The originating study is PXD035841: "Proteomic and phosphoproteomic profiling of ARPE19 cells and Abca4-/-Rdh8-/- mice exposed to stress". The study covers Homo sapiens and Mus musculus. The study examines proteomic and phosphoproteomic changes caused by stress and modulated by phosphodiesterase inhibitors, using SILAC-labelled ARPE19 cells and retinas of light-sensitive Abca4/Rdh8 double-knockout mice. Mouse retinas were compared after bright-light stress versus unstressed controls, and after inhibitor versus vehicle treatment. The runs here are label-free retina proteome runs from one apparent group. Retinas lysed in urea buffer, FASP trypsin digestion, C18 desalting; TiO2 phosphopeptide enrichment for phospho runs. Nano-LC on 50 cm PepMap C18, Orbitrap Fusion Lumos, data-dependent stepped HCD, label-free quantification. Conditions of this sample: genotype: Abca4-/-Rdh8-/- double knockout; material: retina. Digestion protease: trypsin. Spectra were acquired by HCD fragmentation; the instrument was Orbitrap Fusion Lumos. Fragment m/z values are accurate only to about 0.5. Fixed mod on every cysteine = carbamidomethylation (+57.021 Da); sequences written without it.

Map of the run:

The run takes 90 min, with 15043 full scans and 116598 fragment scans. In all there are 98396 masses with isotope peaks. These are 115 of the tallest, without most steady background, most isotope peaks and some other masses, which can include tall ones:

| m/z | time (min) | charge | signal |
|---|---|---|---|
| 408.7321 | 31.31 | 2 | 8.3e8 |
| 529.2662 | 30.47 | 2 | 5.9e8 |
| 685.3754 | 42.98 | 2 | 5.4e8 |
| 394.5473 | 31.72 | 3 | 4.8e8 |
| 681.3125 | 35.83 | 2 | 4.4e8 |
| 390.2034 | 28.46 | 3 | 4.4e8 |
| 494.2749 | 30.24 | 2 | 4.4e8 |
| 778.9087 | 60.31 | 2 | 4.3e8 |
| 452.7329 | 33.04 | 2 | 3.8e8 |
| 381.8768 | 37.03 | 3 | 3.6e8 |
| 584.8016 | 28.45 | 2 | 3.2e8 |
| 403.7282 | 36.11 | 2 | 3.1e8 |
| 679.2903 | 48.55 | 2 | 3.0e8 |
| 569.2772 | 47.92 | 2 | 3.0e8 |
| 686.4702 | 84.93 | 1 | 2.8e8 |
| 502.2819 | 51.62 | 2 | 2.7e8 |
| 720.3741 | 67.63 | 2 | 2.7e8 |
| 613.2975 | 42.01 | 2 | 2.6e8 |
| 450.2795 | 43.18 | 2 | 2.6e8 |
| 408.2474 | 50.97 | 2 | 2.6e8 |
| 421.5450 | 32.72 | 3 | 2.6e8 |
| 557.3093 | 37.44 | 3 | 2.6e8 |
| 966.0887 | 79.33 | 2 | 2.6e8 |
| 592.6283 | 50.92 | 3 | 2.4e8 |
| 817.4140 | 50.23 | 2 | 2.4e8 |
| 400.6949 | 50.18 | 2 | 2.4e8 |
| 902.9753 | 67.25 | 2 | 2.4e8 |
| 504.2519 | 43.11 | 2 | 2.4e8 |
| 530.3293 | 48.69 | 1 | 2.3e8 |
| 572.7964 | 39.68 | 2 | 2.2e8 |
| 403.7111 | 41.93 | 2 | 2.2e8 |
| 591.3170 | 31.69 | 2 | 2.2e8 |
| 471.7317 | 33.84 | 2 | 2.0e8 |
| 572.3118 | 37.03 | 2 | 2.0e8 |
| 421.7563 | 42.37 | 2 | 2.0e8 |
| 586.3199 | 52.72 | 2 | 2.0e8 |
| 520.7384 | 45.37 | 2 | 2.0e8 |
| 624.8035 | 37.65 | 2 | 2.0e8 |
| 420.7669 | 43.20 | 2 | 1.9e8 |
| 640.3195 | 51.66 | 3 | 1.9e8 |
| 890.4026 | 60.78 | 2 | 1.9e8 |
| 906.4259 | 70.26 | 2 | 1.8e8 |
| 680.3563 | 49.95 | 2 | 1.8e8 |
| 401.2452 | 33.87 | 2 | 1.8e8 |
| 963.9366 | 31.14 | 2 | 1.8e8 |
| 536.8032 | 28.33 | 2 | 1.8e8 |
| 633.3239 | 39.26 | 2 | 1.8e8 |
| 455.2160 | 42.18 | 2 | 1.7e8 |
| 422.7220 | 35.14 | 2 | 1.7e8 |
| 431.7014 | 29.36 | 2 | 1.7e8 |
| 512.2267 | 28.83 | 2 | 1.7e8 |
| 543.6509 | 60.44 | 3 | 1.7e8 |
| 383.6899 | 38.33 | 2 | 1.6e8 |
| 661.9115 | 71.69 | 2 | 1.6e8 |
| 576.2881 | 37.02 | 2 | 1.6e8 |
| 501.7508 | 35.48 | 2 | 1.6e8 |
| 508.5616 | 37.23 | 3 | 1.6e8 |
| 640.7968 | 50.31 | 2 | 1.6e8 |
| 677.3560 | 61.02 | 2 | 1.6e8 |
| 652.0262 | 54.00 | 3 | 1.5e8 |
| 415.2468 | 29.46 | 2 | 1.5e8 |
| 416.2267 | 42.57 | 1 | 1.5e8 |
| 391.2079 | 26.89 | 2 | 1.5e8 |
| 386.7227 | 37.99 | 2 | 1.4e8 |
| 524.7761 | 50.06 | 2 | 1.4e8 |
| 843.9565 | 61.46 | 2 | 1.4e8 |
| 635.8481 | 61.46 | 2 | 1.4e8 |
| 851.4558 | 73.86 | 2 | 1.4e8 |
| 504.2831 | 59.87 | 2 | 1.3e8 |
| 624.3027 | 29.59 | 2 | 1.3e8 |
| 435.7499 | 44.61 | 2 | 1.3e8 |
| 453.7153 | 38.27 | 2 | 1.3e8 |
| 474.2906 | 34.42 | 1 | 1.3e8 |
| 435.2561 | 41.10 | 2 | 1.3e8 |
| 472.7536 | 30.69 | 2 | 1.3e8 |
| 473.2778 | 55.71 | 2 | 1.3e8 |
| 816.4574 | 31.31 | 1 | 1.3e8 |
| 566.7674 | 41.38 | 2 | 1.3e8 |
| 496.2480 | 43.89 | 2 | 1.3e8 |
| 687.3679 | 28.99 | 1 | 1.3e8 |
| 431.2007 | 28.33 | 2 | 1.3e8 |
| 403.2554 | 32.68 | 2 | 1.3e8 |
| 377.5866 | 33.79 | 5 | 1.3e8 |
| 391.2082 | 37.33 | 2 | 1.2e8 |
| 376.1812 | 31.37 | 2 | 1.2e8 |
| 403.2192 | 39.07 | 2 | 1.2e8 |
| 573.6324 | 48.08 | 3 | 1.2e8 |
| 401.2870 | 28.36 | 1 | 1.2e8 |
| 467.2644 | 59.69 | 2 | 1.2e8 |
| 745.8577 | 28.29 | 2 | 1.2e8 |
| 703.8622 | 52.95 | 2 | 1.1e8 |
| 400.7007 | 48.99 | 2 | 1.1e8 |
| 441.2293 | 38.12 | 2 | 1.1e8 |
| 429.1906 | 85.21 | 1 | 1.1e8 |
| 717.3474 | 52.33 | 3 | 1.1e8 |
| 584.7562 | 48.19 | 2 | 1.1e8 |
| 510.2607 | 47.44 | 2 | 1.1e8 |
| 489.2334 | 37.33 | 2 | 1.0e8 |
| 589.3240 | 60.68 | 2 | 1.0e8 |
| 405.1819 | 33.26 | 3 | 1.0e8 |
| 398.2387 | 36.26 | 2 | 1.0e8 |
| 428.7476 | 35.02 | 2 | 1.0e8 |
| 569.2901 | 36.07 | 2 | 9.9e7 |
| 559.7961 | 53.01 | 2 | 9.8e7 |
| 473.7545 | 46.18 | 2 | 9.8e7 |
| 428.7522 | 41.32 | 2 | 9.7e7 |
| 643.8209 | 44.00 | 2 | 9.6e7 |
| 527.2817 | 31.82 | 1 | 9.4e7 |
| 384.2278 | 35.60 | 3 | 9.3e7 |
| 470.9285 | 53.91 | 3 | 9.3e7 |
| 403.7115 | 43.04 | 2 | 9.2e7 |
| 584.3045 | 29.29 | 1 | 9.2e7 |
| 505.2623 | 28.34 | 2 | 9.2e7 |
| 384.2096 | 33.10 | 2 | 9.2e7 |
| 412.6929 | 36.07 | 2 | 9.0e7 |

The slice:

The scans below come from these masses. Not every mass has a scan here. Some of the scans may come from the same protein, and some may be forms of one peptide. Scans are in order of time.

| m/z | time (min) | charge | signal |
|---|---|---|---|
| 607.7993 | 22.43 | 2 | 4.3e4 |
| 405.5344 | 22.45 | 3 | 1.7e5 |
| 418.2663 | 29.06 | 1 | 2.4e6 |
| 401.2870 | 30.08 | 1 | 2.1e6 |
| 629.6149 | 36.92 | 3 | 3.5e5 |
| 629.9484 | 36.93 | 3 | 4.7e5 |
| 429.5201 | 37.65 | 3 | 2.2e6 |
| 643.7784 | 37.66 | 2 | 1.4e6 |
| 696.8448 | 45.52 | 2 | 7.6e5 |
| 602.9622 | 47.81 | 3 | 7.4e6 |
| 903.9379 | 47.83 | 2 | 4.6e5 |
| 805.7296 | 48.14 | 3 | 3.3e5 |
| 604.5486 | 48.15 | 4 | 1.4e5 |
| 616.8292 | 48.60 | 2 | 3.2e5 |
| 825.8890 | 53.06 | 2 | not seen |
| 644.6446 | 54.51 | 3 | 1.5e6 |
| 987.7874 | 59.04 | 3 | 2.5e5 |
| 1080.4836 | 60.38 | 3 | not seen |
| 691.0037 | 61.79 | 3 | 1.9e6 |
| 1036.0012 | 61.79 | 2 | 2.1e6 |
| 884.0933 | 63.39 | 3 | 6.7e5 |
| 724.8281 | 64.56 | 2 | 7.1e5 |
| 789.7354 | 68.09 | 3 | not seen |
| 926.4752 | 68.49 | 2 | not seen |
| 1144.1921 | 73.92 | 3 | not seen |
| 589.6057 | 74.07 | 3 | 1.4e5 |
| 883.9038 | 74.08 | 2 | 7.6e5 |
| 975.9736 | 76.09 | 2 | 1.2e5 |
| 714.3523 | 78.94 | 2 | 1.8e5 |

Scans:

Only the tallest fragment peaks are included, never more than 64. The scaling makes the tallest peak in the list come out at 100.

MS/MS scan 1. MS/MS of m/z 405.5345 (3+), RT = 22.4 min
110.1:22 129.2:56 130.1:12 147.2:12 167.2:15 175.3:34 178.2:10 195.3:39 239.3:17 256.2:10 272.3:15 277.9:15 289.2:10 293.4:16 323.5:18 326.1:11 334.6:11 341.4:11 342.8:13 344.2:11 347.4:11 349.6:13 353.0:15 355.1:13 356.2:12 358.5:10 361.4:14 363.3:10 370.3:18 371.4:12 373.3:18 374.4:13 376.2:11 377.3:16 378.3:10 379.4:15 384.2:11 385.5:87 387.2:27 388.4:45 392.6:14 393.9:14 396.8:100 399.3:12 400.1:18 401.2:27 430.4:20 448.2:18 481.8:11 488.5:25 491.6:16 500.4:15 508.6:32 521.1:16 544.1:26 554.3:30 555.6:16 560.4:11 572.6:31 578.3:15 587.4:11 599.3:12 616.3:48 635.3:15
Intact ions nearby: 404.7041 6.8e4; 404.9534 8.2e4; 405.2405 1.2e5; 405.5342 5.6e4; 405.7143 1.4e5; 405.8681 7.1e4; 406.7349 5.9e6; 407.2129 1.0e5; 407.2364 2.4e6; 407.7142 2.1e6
Assigned peaks: 175.3: y1; 578.3: y5; 430.4: y8^2; 508.6: y10^2; 572.6: y12^2; 129.2: b2 or b4^2; 110.1: H immonium
Peptide call: AGAGVGSHSSTQR [secure]
From: Neurexin-2 (Nrxn2, E9Q7X7)

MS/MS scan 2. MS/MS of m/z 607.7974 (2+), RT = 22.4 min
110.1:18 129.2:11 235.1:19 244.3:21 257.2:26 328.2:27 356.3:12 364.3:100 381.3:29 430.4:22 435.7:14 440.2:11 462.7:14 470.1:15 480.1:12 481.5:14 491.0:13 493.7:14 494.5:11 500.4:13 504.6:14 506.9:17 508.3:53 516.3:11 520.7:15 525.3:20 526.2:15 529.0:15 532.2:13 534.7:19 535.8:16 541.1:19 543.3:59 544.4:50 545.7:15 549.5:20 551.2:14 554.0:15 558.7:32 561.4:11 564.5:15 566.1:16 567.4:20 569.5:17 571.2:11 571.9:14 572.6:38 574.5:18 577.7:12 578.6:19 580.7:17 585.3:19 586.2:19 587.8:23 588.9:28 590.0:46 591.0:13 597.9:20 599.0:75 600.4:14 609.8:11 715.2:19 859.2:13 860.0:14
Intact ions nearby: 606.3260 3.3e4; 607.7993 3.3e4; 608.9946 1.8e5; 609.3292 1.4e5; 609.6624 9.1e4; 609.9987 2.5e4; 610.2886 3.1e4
The same neutral mass as scan 1, in a different charge state and at about the same time. Recurring here: scan 1's y8^2, y10^2 and y12^2.
Assigned peaks: 715.2: y6; 430.4: y8^2; 508.3: y10^2; 572.6: y12^2; 129.2: b2; 257.2: b4; 356.3: b5; 500.4: b7; 328.2: a5; 599.0: p-H2O^2; 110.1: H immonium
Peptide call: AGAGVGSHSSTQR [secure]
From: Neurexin-2 (Nrxn2, E9Q7X7)

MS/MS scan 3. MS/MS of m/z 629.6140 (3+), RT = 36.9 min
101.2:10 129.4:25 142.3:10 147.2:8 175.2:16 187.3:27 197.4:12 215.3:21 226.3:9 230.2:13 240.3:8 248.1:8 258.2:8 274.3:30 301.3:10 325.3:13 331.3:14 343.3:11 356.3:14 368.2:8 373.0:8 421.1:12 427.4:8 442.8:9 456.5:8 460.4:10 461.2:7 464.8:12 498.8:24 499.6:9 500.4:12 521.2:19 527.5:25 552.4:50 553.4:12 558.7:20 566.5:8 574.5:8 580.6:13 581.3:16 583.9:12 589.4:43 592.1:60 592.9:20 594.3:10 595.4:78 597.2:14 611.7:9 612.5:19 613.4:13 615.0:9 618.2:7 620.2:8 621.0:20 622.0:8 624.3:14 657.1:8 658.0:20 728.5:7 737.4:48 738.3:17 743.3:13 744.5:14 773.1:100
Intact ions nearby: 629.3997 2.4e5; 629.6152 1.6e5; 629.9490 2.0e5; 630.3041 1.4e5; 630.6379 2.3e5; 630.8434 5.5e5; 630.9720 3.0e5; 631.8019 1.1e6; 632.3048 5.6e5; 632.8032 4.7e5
Assigned peaks: 175.2: y1; 274.3: y2; 331.3: y3; 460.4: y4; 744.5: y6; 498.8: y8^2; 527.5: y9^2; 737.4: y12^2; 773.1: y13^2; 343.3: b3; 728.5: y12-H2O^2; 325.3: b3-H2O; 592.1: y10^2 or y15^3
Peptide call: ITQACMEGHDFHEGVR [secure]
From: 3-hydroxyisobutyryl-CoA hydrolase, mitochondrial (Hibch, Q8QZS1)

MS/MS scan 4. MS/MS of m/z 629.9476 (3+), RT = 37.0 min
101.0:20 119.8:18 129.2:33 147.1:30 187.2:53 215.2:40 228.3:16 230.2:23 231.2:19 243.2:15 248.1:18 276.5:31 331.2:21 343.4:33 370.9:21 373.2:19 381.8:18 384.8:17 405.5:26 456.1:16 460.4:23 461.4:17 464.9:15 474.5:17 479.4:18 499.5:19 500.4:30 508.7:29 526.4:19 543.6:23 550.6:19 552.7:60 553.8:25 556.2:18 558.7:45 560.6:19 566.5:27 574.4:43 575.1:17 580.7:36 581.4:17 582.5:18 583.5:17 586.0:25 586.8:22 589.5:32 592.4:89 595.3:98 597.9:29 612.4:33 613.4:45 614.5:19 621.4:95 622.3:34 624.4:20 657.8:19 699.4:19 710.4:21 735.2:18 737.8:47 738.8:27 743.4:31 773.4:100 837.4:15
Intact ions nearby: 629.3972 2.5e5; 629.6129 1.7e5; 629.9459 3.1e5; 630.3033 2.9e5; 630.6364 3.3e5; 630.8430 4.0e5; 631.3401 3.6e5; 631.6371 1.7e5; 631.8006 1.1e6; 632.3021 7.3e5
Assigned peaks: 499.5: y8^2; 592.4: y10^2; 657.8: y11^2; 737.8: y12^2; 773.4: y13^2; 837.4: y14^2; 558.7: y14^3; 215.2: b2; 343.4: b3; 574.4: b5; 187.2: a2
Peptide call: ITQACMEGHDFHEGVR[Deamidated] [uncertain]
From: 3-hydroxyisobutyryl-CoA hydrolase, mitochondrial (Hibch, Q8QZS1), if the peptide is right

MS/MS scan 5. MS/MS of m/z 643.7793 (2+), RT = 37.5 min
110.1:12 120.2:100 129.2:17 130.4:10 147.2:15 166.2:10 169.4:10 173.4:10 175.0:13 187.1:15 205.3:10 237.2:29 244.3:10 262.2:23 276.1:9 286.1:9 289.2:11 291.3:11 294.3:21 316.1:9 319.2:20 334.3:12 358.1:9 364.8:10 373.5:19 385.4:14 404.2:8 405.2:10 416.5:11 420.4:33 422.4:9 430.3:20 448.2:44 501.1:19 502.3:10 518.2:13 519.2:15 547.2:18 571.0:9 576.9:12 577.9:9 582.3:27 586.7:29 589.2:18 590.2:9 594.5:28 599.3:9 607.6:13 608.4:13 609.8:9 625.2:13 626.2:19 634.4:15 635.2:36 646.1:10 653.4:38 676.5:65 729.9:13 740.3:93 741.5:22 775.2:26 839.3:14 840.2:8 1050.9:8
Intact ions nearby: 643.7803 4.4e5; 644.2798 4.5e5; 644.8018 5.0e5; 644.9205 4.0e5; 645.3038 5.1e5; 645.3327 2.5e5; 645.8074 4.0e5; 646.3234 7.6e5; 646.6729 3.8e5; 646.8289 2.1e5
Assigned peaks: 147.2: y1; 294.3: y2; 422.4: y3; 582.3: y4; 653.4: y5; 740.3: y6; 839.3: y7; 420.4: y7^2; 262.2: b3; 319.2: b4; 448.2: b5; 547.2: b6; 634.4: b7; 129.2: y1-H2O; 404.2: y3-H2O; 405.2: y3-NH3; 430.3: b5-H2O; 635.2: p-H2O^2; 120.2: F immonium; 741.5: y6+i; 840.2: y7+i
Peptide call: GGFGEVSACQM[Oxidation]K [secure]
From: Rhodopsin kinase GRK1 (Grk1, Q9WVL4)

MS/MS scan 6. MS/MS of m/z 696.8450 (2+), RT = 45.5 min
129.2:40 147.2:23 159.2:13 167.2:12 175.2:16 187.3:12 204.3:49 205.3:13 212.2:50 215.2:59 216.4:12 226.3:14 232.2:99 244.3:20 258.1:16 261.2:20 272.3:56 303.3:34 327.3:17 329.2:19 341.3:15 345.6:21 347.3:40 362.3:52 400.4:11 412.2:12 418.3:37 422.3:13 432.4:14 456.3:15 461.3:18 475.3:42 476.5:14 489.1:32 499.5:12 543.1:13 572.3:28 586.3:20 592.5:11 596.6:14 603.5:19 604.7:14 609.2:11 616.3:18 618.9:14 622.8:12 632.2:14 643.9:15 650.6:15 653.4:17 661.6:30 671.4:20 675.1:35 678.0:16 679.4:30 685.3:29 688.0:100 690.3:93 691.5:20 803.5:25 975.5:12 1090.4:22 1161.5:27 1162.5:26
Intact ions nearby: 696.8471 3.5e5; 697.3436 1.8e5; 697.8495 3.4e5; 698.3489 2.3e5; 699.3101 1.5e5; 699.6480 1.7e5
Assigned peaks: 175.2: y1; 572.3: y5; 975.5: y9; 1090.4: y10; 303.3: b3; 418.3: b4; 489.1: b5; 204.3: a2; 461.3: a5; 232.2: y2 or b2; 1161.5: b11 or y11; 688.0: p-H2O^2
Peptide call: CAADAGM[Oxidation]KRALGR [secure]
From: Lysophosphatidylserine lipase ABHD12 (ABHD12, Q8N2K0, Homo sapiens)

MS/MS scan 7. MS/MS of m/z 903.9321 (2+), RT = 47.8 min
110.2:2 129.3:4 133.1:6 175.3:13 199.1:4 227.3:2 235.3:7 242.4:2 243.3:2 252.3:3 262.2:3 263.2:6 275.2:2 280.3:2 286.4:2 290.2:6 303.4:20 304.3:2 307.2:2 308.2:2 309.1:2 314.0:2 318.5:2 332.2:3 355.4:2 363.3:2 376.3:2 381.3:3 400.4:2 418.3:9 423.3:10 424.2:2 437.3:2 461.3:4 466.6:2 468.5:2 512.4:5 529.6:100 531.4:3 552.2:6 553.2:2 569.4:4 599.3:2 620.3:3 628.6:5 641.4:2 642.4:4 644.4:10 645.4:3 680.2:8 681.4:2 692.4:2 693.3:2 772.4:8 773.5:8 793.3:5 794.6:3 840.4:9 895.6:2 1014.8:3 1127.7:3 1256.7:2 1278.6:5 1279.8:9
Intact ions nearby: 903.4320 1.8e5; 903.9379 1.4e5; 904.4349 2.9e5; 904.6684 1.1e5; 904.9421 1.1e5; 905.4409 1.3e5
Assigned peaks: 175.3: y1; 303.4: y2; 529.6: y4; 644.4: y5; 772.4: y6; 1014.8: y8; 1127.7: y9; 628.6: y10^2; 263.2: b2; 423.3: b3; 552.2: b4; 680.2: b5; 793.3: b6; 1278.6: b10; 512.4: y4-NH3; 235.3: a2; 424.2: b3+i; 553.2: b4+i; 645.4: y5+i; 681.4: b5+i
Peptide call: DFCEQLLEKDPEKR [probable]
From: Rhodopsin kinase GRK1 (Grk1, Q9WVL4)

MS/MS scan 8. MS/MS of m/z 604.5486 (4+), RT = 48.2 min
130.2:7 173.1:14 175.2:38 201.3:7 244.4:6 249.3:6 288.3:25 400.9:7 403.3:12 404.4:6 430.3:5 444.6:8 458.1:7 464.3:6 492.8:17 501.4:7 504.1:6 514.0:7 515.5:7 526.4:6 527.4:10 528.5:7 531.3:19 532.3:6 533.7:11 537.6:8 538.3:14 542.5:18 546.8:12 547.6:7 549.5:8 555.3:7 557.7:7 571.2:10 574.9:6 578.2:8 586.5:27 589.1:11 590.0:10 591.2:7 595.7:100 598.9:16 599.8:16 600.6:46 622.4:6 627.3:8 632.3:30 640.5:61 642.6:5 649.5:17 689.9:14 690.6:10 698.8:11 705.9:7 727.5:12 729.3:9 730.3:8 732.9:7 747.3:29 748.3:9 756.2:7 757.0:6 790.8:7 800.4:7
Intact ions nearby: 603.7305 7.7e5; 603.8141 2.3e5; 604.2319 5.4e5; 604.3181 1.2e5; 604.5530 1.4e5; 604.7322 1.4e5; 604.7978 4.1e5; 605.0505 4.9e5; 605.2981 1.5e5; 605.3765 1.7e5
Assigned peaks: 175.2: y1; 288.3: y2; 403.3: y3; 531.3: y4; 632.3: y5; 747.3: y6; 492.8: b8^2; 542.5: b9^2; 598.9: b10^2; 649.5: b11^2; 698.8: b12^2; 727.5: b13^2; 595.7: b17^3; 800.4: y7-H2O; 640.5: b11-H2O^2; 689.9: b12-H2O^2; 532.3: y4+i; 748.3: y6+i
Peptide call: TTACYHHLVLTVGGSADTQDLR [secure]
From: Regulator of G-protein signaling 9-binding protein (Rgs9bp, Q148R9)

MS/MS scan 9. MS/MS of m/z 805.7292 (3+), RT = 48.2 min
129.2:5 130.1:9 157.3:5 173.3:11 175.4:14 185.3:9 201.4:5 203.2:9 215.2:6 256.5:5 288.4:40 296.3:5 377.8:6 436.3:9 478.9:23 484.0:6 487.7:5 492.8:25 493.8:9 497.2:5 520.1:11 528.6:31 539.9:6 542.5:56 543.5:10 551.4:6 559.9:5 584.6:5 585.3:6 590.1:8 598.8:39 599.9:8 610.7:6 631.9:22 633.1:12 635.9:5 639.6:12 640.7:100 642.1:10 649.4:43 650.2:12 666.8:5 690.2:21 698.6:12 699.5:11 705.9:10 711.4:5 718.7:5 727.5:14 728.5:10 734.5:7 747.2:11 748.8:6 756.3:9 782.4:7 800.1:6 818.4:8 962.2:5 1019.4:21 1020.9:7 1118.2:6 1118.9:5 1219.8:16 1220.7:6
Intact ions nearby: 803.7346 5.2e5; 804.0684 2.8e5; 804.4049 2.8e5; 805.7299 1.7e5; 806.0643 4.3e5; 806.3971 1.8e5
The same neutral mass as scan 8, at another charge and at about the same time. The peaks in common include that scan's b8^2, b9^2, b10^2, b11^2, b13^2 and y2.
Assigned peaks: 288.4: y2; 818.4: y7; 1019.4: y10; 559.9: y11^2; 1219.8: y12; 610.7: y12^2; 666.8: y13^2; 203.2: b2; 734.5: b6; 436.3: b7^2; 492.8: b8^2; 542.5: b9^2; 598.8: b10^2; 649.4: b11^2; 727.5: b13^2; 756.3: b14^2; 157.3: y1-H2O; 640.7: b11-H2O^2; 690.2: b12-H2O^2; 175.4: y1 or a2; 747.2: y6 or b14-H2O^2; 1220.7: y12+i
Peptide call: TTACYHHLVLTVGGSADTQDLR [secure]
From: Regulator of G-protein signaling 9-binding protein (Rgs9bp, Q148R9)

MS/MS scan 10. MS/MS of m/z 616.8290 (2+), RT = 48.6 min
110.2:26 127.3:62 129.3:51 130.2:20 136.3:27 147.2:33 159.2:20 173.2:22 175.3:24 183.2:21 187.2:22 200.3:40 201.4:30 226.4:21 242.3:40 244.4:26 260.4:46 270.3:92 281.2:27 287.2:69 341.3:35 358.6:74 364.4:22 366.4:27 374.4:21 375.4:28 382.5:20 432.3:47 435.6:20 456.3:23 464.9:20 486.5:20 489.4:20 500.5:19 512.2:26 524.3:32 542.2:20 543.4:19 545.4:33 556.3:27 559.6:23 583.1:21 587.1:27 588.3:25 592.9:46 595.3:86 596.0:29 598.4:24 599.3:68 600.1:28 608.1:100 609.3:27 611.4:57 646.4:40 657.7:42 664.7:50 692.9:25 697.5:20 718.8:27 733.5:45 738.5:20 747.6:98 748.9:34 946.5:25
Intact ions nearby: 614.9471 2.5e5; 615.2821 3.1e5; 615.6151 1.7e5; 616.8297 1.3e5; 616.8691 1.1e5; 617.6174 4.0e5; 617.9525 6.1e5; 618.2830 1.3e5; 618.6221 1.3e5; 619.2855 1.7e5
Assigned peaks: 147.2: y1; 260.4: y2; 375.4: y3; 432.3: y4; 545.4: y5; 646.4: y6; 747.6: y7; 374.4: y7^2; 946.5: y9; 559.6: y10^2; 287.2: b2; 242.3: y2-H2O; 341.3: b3-NH3; 608.1: p-H2O^2
Peptide call: DK[Carbamyl]AQTTLGDLK [favoured] or [Carbamyl]-DKAQTTLGDLK [outside chance]
These differ only in where the modification sits.
From: Complexin-3 (Cplx3, Q8R1B5)

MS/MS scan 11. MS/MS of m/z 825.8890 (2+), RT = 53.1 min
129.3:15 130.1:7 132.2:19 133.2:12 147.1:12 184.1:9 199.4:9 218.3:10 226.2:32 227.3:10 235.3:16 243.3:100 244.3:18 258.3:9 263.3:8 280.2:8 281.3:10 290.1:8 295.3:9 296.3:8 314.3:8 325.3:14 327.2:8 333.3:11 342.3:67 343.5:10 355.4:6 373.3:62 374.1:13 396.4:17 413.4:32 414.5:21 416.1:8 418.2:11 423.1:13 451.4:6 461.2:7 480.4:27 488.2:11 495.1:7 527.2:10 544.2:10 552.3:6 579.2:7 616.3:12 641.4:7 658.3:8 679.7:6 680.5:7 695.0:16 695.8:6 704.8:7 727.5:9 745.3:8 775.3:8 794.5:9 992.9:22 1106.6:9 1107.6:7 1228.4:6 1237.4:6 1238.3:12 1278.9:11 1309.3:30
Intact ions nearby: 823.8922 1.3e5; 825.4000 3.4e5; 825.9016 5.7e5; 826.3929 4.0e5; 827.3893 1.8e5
Relative to scan 7, the neutral mass is about 156.09 Da lighter. Shared peaks include that scan's b3 and b4. Shifted by that mass: scan 7's y2 to 147.1 (y1 here), y5 to 488.2 (y4 here), y6 to 616.3 (y5 here).
Assigned peaks: 147.1: y1; 488.2: y4; 616.3: y5; 745.3: y6; 695.0: y11^2; 423.1: b3; 552.3: b4; 775.3: b6-H2O; 373.3: y3 or y6^2
Peptide call: DFCEQLLEKDPEK [secure]
From: Rhodopsin kinase GRK1 (Grk1, Q9WVL4)

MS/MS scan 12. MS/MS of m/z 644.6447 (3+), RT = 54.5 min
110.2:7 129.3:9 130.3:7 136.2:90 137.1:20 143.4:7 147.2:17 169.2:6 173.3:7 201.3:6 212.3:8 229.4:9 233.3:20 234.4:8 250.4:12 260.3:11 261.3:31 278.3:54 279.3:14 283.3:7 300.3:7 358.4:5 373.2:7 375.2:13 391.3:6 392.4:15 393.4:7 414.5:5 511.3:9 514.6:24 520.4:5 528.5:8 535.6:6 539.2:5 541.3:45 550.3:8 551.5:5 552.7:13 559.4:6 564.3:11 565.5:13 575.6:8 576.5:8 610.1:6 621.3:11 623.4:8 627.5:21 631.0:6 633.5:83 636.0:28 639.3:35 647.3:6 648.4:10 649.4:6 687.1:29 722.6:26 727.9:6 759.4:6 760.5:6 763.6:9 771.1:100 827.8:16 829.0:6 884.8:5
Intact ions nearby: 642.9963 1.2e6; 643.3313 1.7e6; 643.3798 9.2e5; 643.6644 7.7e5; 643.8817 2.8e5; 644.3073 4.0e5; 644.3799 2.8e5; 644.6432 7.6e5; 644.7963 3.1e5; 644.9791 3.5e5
Assigned peaks: 147.2: y1; 260.3: y2; 391.3: y3; 520.4: y4; 648.4: y5; 763.6: y6; 621.3: y10^2; 687.1: y11^2; 722.6: y12^2; 771.1: y13^2; 514.6: y13^3; 552.7: y14^3; 278.3: b2; 392.4: b3; 129.3: y1-H2O; 375.2: b3-NH3; 110.2: H immonium; 136.2: Y immonium
Peptide call: YNNPAMLHN[Deamidated]IDQEMLK [uncertain] or YNNPAMLHNIDQEMLK with an M+1 precursor [outside chance] or YNNPAMLHNIDQ[Deamidated]EMLK [outside chance]
From: COP9 signalosome complex subunit 3 (Cops3, O88543), if the peptide is right

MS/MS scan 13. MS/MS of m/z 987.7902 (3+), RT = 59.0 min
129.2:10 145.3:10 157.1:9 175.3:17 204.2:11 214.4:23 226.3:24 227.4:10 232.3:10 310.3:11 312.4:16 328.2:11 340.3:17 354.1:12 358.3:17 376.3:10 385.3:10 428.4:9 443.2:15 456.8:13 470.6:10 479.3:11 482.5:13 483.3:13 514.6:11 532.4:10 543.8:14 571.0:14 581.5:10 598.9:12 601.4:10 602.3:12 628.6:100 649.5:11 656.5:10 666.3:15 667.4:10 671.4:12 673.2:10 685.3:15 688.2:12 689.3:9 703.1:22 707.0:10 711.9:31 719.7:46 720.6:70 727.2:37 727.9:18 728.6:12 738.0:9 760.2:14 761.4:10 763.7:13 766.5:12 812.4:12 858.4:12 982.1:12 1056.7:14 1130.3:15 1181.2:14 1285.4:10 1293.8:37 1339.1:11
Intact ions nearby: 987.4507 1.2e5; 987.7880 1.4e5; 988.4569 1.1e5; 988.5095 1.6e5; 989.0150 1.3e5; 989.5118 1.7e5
Assigned peaks: 175.3: y1; 312.4: y2; 443.2: y3; 628.6: y5; 727.2: y6; 858.4: y7; 479.3: y8^2; 543.8: y9^2; 720.6: y12^2; 812.4: y14^2; 1056.7: y19^2; 1130.3: y20^2; 1293.8: y23^2; 232.3: b3; 376.3: b5; 602.3: b7; 703.1: b8; 358.3: b5-H2O; 685.3: b8-H2O; 982.1: p-H2O^3
Peptide call: SGSSGPETFNVGSMPSPQQQ[Deamidated]VMVGQMHR [uncertain] or SGSSGPETFNVGSMPSPQQ[Deamidated]QVMVGQMHR [outside chance] or SGSSGPETFNVGSMPSPQ[Deamidated]QQVMVGQMHR [outside chance]
These differ only in where the modification sits.
From: Talin-2 (Tln2, Q71LX4)

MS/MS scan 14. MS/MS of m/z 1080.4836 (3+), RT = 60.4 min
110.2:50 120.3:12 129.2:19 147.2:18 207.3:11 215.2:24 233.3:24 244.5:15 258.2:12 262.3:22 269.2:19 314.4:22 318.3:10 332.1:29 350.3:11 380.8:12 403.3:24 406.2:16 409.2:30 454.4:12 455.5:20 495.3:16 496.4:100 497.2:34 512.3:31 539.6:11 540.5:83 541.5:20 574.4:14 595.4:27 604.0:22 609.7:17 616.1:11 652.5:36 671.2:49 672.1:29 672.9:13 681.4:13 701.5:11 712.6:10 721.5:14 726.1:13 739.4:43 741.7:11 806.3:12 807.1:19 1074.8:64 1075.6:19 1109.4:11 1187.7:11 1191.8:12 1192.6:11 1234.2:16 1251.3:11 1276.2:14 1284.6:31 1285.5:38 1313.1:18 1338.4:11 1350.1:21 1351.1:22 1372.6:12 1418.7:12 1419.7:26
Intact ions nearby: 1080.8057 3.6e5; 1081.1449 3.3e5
Assigned peaks: 147.2: y1; 262.3: y2; 409.2: y3; 496.4: y4; 595.4: y5; 652.5: y6; 739.4: y7; 1191.8: y21^2; 1284.6: y22^2; 1350.1: y23^2; 1418.7: y24^2; 233.3: b2; 403.3: b4; 540.5: b5; 671.2: b6; 681.4: b11^2; 1372.6: b24^2; 129.2: y1-H2O; 721.5: y7-H2O; 215.2: b2-H2O; 314.4: b3-H2O; 110.2: H immonium; 120.3: F immonium; 497.2: y4+i; 541.5: b5+i
Peptide call: MTVAHMWFDNQIHEADTTENQSGVSFDK with an M+1 precursor [probable]
From: Sodium/potassium-transporting ATPase subunit alpha-1 (Atp1a1, Q8VDN2)

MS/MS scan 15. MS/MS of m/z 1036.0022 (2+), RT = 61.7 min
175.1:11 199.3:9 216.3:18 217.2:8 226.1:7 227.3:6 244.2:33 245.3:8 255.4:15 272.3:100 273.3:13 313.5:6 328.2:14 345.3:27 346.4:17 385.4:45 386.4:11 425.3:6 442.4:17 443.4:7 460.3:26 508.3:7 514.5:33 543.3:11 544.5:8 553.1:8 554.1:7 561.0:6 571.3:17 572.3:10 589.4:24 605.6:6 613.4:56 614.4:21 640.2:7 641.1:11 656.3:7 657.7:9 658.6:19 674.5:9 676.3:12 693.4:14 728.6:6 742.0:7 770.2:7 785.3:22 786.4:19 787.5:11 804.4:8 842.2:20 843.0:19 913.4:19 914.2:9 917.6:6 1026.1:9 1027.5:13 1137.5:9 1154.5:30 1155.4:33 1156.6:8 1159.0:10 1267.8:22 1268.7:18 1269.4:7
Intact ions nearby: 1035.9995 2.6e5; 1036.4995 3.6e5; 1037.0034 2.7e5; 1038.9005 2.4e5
Assigned peaks: 175.1: y1; 272.3: y2; 385.4: y3; 514.5: y4; 613.4: y5; 728.6: y6; 785.3: y7; 913.4: y9; 1154.5: y11; 1267.8: y12; 742.0: y14^2; 244.2: b2; 345.3: b3; 460.3: b4; 589.4: b5; 676.3: b6; 804.4: b7; 917.6: b8; 226.1: b2-H2O; 328.2: b3-NH3; 442.4: b4-H2O; 571.3: b5-H2O; 216.3: a2; 386.4: y3+i; 614.4: y5+i; 914.2: y9+i
Peptide call: NETDESQIQLAGGDVELPR [secure]
From: Complexin-3 (Cplx3, Q8R1B5)

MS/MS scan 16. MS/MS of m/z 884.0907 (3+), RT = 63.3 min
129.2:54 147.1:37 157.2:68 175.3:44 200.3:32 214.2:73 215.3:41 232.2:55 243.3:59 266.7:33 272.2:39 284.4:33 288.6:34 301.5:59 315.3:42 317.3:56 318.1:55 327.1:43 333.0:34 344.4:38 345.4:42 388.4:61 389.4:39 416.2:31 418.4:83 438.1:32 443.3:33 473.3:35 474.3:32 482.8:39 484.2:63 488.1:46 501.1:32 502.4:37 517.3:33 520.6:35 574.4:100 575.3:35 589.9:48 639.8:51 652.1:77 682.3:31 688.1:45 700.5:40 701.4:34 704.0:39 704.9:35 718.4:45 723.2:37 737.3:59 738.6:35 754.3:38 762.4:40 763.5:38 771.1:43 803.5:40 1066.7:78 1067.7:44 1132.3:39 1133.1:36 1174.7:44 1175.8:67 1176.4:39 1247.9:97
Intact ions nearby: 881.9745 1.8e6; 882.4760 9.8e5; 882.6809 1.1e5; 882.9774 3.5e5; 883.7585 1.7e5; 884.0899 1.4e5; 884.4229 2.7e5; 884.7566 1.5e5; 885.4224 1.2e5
Assigned peaks: 175.3: y1; 317.3: y3; 416.2: y4; 473.3: y5; 574.4: y6; 1174.7: y11; 688.1: y13^2; 803.5: y15^2; 1066.7: y20^2; 1132.3: y21^2; 1175.8: y22^2; 1247.9: y24^2; 157.2: b2; 214.2: b3; 718.4: b8; 129.2: a2; 575.3: y6+i
Peptide call: GVGSSMAQLLTCAAQ[Deamidated]GNEHYTGVAAR [outside chance] or GVGSSMAQLLTCAAQGN[Deamidated]EHYTGVAAR [outside chance] or GVGSSMAQLLTCAAQGNEHYTGVAAR with an M+1 precursor [outside chance]
From: Talin-2 (Tln2, Q71LX4), if the peptide is right

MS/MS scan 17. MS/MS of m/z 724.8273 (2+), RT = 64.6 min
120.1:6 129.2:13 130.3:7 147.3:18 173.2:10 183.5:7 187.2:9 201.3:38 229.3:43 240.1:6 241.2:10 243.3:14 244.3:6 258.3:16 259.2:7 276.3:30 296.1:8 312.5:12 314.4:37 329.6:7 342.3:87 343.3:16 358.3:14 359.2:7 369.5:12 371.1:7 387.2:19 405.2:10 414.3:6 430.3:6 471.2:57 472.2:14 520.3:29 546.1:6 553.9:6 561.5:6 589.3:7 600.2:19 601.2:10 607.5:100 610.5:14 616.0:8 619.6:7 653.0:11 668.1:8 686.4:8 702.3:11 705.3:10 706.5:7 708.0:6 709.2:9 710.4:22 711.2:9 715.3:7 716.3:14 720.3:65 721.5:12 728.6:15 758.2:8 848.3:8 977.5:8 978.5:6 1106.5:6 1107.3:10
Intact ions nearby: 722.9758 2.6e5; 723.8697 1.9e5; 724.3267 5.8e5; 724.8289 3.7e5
Assigned peaks: 147.3: y1; 276.3: y2; 405.2: y3; 520.3: y4; 607.5: y5; 720.3: y6; 848.3: y7; 977.5: y8; 1106.5: y9; 553.9: y9^2; 610.5: y10^2; 668.1: y11^2; 129.2: y1-H2O; 258.3: y2-H2O; 589.3: y5-H2O; 702.3: y6-H2O; 978.5: y8+i
Peptide call: [Carbamyl]-ADLEEQLSDEEK [probable]
From: F-actin-capping protein subunit alpha-2 (Capza2, P47754)

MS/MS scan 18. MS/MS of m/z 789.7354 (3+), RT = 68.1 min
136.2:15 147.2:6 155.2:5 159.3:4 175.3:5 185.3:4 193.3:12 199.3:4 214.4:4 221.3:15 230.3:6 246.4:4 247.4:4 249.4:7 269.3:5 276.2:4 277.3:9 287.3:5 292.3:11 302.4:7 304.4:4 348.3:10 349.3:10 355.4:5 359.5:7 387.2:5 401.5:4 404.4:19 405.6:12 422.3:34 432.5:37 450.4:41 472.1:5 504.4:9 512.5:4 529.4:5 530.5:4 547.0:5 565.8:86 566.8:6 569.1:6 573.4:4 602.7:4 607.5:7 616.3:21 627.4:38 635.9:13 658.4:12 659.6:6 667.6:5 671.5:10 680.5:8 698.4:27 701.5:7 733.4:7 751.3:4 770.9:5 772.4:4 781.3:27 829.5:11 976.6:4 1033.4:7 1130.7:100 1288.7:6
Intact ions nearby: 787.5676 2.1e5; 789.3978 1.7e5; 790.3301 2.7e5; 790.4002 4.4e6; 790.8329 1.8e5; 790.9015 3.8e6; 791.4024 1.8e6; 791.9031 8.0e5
Assigned peaks: 175.3: y1; 401.5: y3; 627.4: y5; 698.4: y6; 829.5: y7; 976.6: y8; 1033.4: y9; 1130.7: y10; 565.8: y10^2; 616.3: y11^2; 1288.7: y12; 504.4: b9^2; 667.6: b13^2; 635.9: y12-H2O^2; 671.5: y13-H2O^2; 658.4: b13-H2O^2; 159.3: a2; 287.3: a3; 136.2: Y immonium
Peptide call: EGQN[Deamidated]KTKGYAGTPGFMAPELLR with an M+1 precursor [favoured] or EGQNKTKGYAGTPGFMAPELLR with an M+2 precursor [outside chance] or EGQ[Deamidated]NKTKGYAGTPGFMAPELLR with an M+1 precursor [outside chance]
The 1 Da shift has two readings: isotope or deamidation.
From: Rhodopsin kinase GRK1 (Grk1, Q9WVL4)

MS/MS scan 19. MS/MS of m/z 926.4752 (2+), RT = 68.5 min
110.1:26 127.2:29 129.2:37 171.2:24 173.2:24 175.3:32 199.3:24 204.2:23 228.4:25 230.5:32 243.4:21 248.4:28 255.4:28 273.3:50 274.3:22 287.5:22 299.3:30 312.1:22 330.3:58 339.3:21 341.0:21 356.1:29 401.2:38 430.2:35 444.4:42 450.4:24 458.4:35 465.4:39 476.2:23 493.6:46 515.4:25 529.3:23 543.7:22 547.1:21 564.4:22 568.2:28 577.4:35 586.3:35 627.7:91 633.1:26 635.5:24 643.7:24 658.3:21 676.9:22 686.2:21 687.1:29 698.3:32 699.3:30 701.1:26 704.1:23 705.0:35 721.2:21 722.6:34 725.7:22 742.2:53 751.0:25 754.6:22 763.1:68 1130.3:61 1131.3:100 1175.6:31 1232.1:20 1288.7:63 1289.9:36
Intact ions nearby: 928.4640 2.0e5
Assigned peaks: 175.3: y1; 401.2: y3; 627.7: y5; 698.3: y6; 1288.7: y12; 273.3: b2; 330.3: b3; 493.6: b4; 564.4: b5; 722.6: b7; 255.4: b2-H2O; 312.1: b3-H2O; 476.2: b4-NH3; 465.4: a4; 1289.9: y12+i
Peptide call: TK[Carbamyl]GYAGTPGFMAPELLR [uncertain] or [Carbamyl]-TKGYAGTPGFMAPELLR [outside chance]
These differ only in where the modification sits.
From: Rhodopsin kinase GRK1 (Grk1, Q9WVL4)

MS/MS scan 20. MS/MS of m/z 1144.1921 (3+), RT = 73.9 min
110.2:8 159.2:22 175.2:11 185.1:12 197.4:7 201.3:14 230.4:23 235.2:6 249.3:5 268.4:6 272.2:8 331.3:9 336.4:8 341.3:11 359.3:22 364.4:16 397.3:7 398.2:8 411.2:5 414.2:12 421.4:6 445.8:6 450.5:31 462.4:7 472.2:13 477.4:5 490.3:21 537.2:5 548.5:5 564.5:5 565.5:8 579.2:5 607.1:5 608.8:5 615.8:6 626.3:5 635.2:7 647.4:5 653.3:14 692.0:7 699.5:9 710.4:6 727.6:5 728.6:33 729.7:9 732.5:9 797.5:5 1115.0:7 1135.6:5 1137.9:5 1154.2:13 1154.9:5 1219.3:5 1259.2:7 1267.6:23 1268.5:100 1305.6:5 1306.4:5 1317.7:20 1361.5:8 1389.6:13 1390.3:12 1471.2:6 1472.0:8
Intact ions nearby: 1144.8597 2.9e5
Assigned peaks: 175.2: y1; 450.5: y3; 565.5: y4; 728.6: y5; 1305.6: y10; 1154.9: y20^2; 1219.3: y21^2; 1267.6: y22^2; 1389.6: y25^2; 1115.0: y30^3; 159.2: b2; 230.4: b3; 359.3: b4; 490.3: b5; 653.3: b6; 797.5: b8; 341.3: b4-H2O; 472.2: b5-H2O; 331.3: a4; 462.4: a5; 110.2: H immonium; 729.7: y5+i
Peptide call: SAAEMYGSVPEHPSPSPLLSSSFDLDYDFQR with an M+1 precursor [uncertain]
From: Heterogeneous nuclear ribonucleoproteins C1/C2 (Hnrnpc, Q9Z204), if the peptide is right

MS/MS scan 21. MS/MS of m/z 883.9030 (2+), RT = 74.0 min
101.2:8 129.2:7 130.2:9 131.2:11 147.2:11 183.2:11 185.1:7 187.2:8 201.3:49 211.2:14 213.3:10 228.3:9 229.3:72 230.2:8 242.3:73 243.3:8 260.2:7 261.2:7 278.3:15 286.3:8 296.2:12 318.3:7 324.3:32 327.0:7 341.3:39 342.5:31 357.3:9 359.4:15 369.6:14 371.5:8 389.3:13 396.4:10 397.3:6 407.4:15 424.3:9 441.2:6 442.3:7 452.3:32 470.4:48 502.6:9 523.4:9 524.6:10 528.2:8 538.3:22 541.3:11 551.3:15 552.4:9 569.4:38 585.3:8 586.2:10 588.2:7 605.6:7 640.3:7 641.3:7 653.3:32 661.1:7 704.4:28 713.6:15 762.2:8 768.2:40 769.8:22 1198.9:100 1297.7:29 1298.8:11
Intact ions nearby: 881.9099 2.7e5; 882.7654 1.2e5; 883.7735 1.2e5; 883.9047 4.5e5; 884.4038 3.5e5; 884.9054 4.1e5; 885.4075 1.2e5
Assigned peaks: 147.2: y1; 278.3: y2; 407.4: y3; 538.3: y4; 653.3: y5; 768.2: y6; 441.2: y7^2; 1198.9: y10; 1297.7: y11; 713.6: y12^2; 229.3: b2; 470.4: b4; 569.4: b5; 129.2: y1-H2O; 130.2: y1-NH3; 260.2: y2-H2O; 389.3: y3-H2O; 211.2: b2-H2O; 324.3: b3-H2O; 452.3: b4-H2O; 551.3: b5-H2O; 201.3: a2; 442.3: a4; 1298.8: y11+i
Peptide call: EVLQVGEMIDDMEMK [secure]
From: Regulator of G-protein signaling 9-binding protein (Rgs9bp, Q148R9)

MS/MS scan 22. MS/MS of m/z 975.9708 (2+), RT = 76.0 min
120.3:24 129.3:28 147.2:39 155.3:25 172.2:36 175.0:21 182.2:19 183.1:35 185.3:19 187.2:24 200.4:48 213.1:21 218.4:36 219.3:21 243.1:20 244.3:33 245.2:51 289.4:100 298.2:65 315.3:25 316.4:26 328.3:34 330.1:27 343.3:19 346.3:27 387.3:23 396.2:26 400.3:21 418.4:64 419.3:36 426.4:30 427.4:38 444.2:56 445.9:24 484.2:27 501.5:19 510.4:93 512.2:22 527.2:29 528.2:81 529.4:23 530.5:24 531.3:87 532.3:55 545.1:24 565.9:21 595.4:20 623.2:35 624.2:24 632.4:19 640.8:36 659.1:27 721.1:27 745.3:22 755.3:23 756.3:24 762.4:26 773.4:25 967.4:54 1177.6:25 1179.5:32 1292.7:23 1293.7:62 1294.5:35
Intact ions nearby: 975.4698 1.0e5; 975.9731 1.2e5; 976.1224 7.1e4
Assigned peaks: 147.2: y1; 218.4: y2; 289.4: y3; 418.4: y4; 531.3: y5; 1177.6: y10; 1292.7: y11; 315.3: b3; 444.2: b4; 773.4: b7; 129.3: y1-H2O; 400.3: y4-H2O; 182.2: b2-H2O; 183.1: b2-NH3; 298.2: b3-NH3; 426.4: b4-H2O; 527.2: b5-H2O; 756.3: b7-NH3; 172.2: a2; 200.4: b2 or y2-H2O; 967.4: p-NH3^2; 120.3: F immonium
Peptide call: QADETLDFEEQILEAAK with an M+1 precursor [probable]
From: Talin-2 (Tln2, Q71LX4)

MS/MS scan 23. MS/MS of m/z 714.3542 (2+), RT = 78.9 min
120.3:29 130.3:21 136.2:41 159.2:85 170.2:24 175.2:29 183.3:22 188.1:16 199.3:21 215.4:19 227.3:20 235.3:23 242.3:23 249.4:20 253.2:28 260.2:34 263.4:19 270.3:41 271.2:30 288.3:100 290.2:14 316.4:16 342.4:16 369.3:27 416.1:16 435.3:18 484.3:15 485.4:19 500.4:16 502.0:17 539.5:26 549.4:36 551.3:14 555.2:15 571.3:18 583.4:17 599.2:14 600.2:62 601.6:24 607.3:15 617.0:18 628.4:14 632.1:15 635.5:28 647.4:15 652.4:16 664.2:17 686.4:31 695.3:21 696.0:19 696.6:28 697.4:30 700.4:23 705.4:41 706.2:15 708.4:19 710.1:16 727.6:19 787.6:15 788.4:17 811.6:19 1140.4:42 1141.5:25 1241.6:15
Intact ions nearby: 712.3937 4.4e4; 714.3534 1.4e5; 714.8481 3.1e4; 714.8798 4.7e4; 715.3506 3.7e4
Assigned peaks: 175.2: y1; 435.3: y3; 549.4: y4; 811.6: y6; 1241.6: y10; 695.3: y5-NH3; 369.3: b3-H2O; 484.3: b4-H2O; 599.2: b5-H2O; 260.2: a2; 270.3: y2-H2O or b2-H2O; 288.3: y2 or b2; 1140.4: y9 or b9; 705.4: p-H2O^2; 120.3: F immonium; 136.2: Y immonium
Peptide call: WTVDDVYNFIR [secure]
From: Sterile alpha motif domain-containing protein 7 (Samd7, Q8C8Y5)

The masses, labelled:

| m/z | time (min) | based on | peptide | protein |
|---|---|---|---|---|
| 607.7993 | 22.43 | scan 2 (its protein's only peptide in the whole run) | AGAGVGSHSSTQR | Nrxn2 (rests on one peptide) |
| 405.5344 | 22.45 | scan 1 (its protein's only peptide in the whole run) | AGAGVGSHSSTQR | Nrxn2 (rests on one peptide) |
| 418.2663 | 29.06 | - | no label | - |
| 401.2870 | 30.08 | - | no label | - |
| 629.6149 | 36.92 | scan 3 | ITQACMEGHDFHEGVR | Hibch |
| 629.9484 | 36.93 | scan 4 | ITQACMEGHDFHEGVR[Deamidated] (only a guess) | Hibch, if the peptide is right |
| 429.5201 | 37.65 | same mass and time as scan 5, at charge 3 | GGFGEVSACQM[Oxidation]K | Grk1 |
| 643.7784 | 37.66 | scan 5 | GGFGEVSACQM[Oxidation]K | Grk1 |
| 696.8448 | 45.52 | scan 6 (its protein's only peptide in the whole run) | CAADAGM[Oxidation]KRALGR | ABHD12 (rests on one peptide) |
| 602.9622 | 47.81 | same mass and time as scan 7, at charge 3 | DFCEQLLEKDPEKR | Grk1 |
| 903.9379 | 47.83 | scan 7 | DFCEQLLEKDPEKR | Grk1 |
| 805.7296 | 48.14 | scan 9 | TTACYHHLVLTVGGSADTQDLR | Rgs9bp |
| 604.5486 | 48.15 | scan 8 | TTACYHHLVLTVGGSADTQDLR | Rgs9bp |
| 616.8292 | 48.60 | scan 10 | DK[Carbamyl]AQTTLGDLK (site uncertain) | Cplx3 |
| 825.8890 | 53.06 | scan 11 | DFCEQLLEKDPEK | Grk1 |
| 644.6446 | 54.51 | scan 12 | YNNPAMLHN[Deamidated]IDQEMLK (uncertain) | Cops3, if the peptide is right |
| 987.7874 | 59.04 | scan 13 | SGSSGPETFNVGSMPSPQQQ[Deamidated]VMVGQMHR (site uncertain) | Tln2 |
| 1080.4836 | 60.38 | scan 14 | MTVAHMWFDNQIHEADTTENQSGVSFDK with an M+1 precursor | Atp1a1 |
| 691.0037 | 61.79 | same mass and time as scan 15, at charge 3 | NETDESQIQLAGGDVELPR | Cplx3 |
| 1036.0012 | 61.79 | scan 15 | NETDESQIQLAGGDVELPR | Cplx3 |
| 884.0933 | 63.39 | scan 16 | GVGSSMAQLLTCAAQ[Deamidated]GNEHYTGVAAR (only a guess) | Tln2, if the peptide is right |
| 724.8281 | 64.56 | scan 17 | [Carbamyl]-ADLEEQLSDEEK | Capza2 |
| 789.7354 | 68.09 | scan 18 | EGQN[Deamidated]KTKGYAGTPGFMAPELLR with an M+1 precursor (uncertain) | Grk1 |
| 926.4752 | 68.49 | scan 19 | TK[Carbamyl]GYAGTPGFMAPELLR (site uncertain) | Grk1 |
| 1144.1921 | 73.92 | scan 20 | SAAEMYGSVPEHPSPSPLLSSSFDLDYDFQR with an M+1 precursor (only a guess) | Hnrnpc, if the peptide is right |
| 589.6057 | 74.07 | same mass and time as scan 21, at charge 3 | EVLQVGEMIDDMEMK | Rgs9bp |
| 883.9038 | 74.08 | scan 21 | EVLQVGEMIDDMEMK | Rgs9bp |
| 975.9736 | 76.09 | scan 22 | QADETLDFEEQILEAAK with an M+1 precursor | Tln2 |
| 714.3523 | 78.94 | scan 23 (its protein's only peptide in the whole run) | WTVDDVYNFIR | Samd7 (rests on one peptide) |

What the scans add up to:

- Scans 5, 7, 11, 18 and 19: 5 peptides of Rhodopsin kinase GRK1 (Grk1, Q9WVL4). These scans cover residues 199-210, 344-365 and 425-438 of its 564 residues.
- Scans 8, 9 and 21: 2 peptides of Regulator of G-protein signaling 9-binding protein (Rgs9bp, Q148R9). These scans cover residues 16-37 and 153-167 of its 237 residues.
- Scans 10 and 15: 2 peptides of Complexin-3 (Cplx3, Q8R1B5). These scans cover residues 85-103 and 139-149 of its 158 residues.
- Scans 13 and 22: 2 peptides of Talin-2 (Tln2, Q71LX4). These scans cover residues 459-486 and 2246-2262 of its 2375 residues. Scan 16 may belong here too.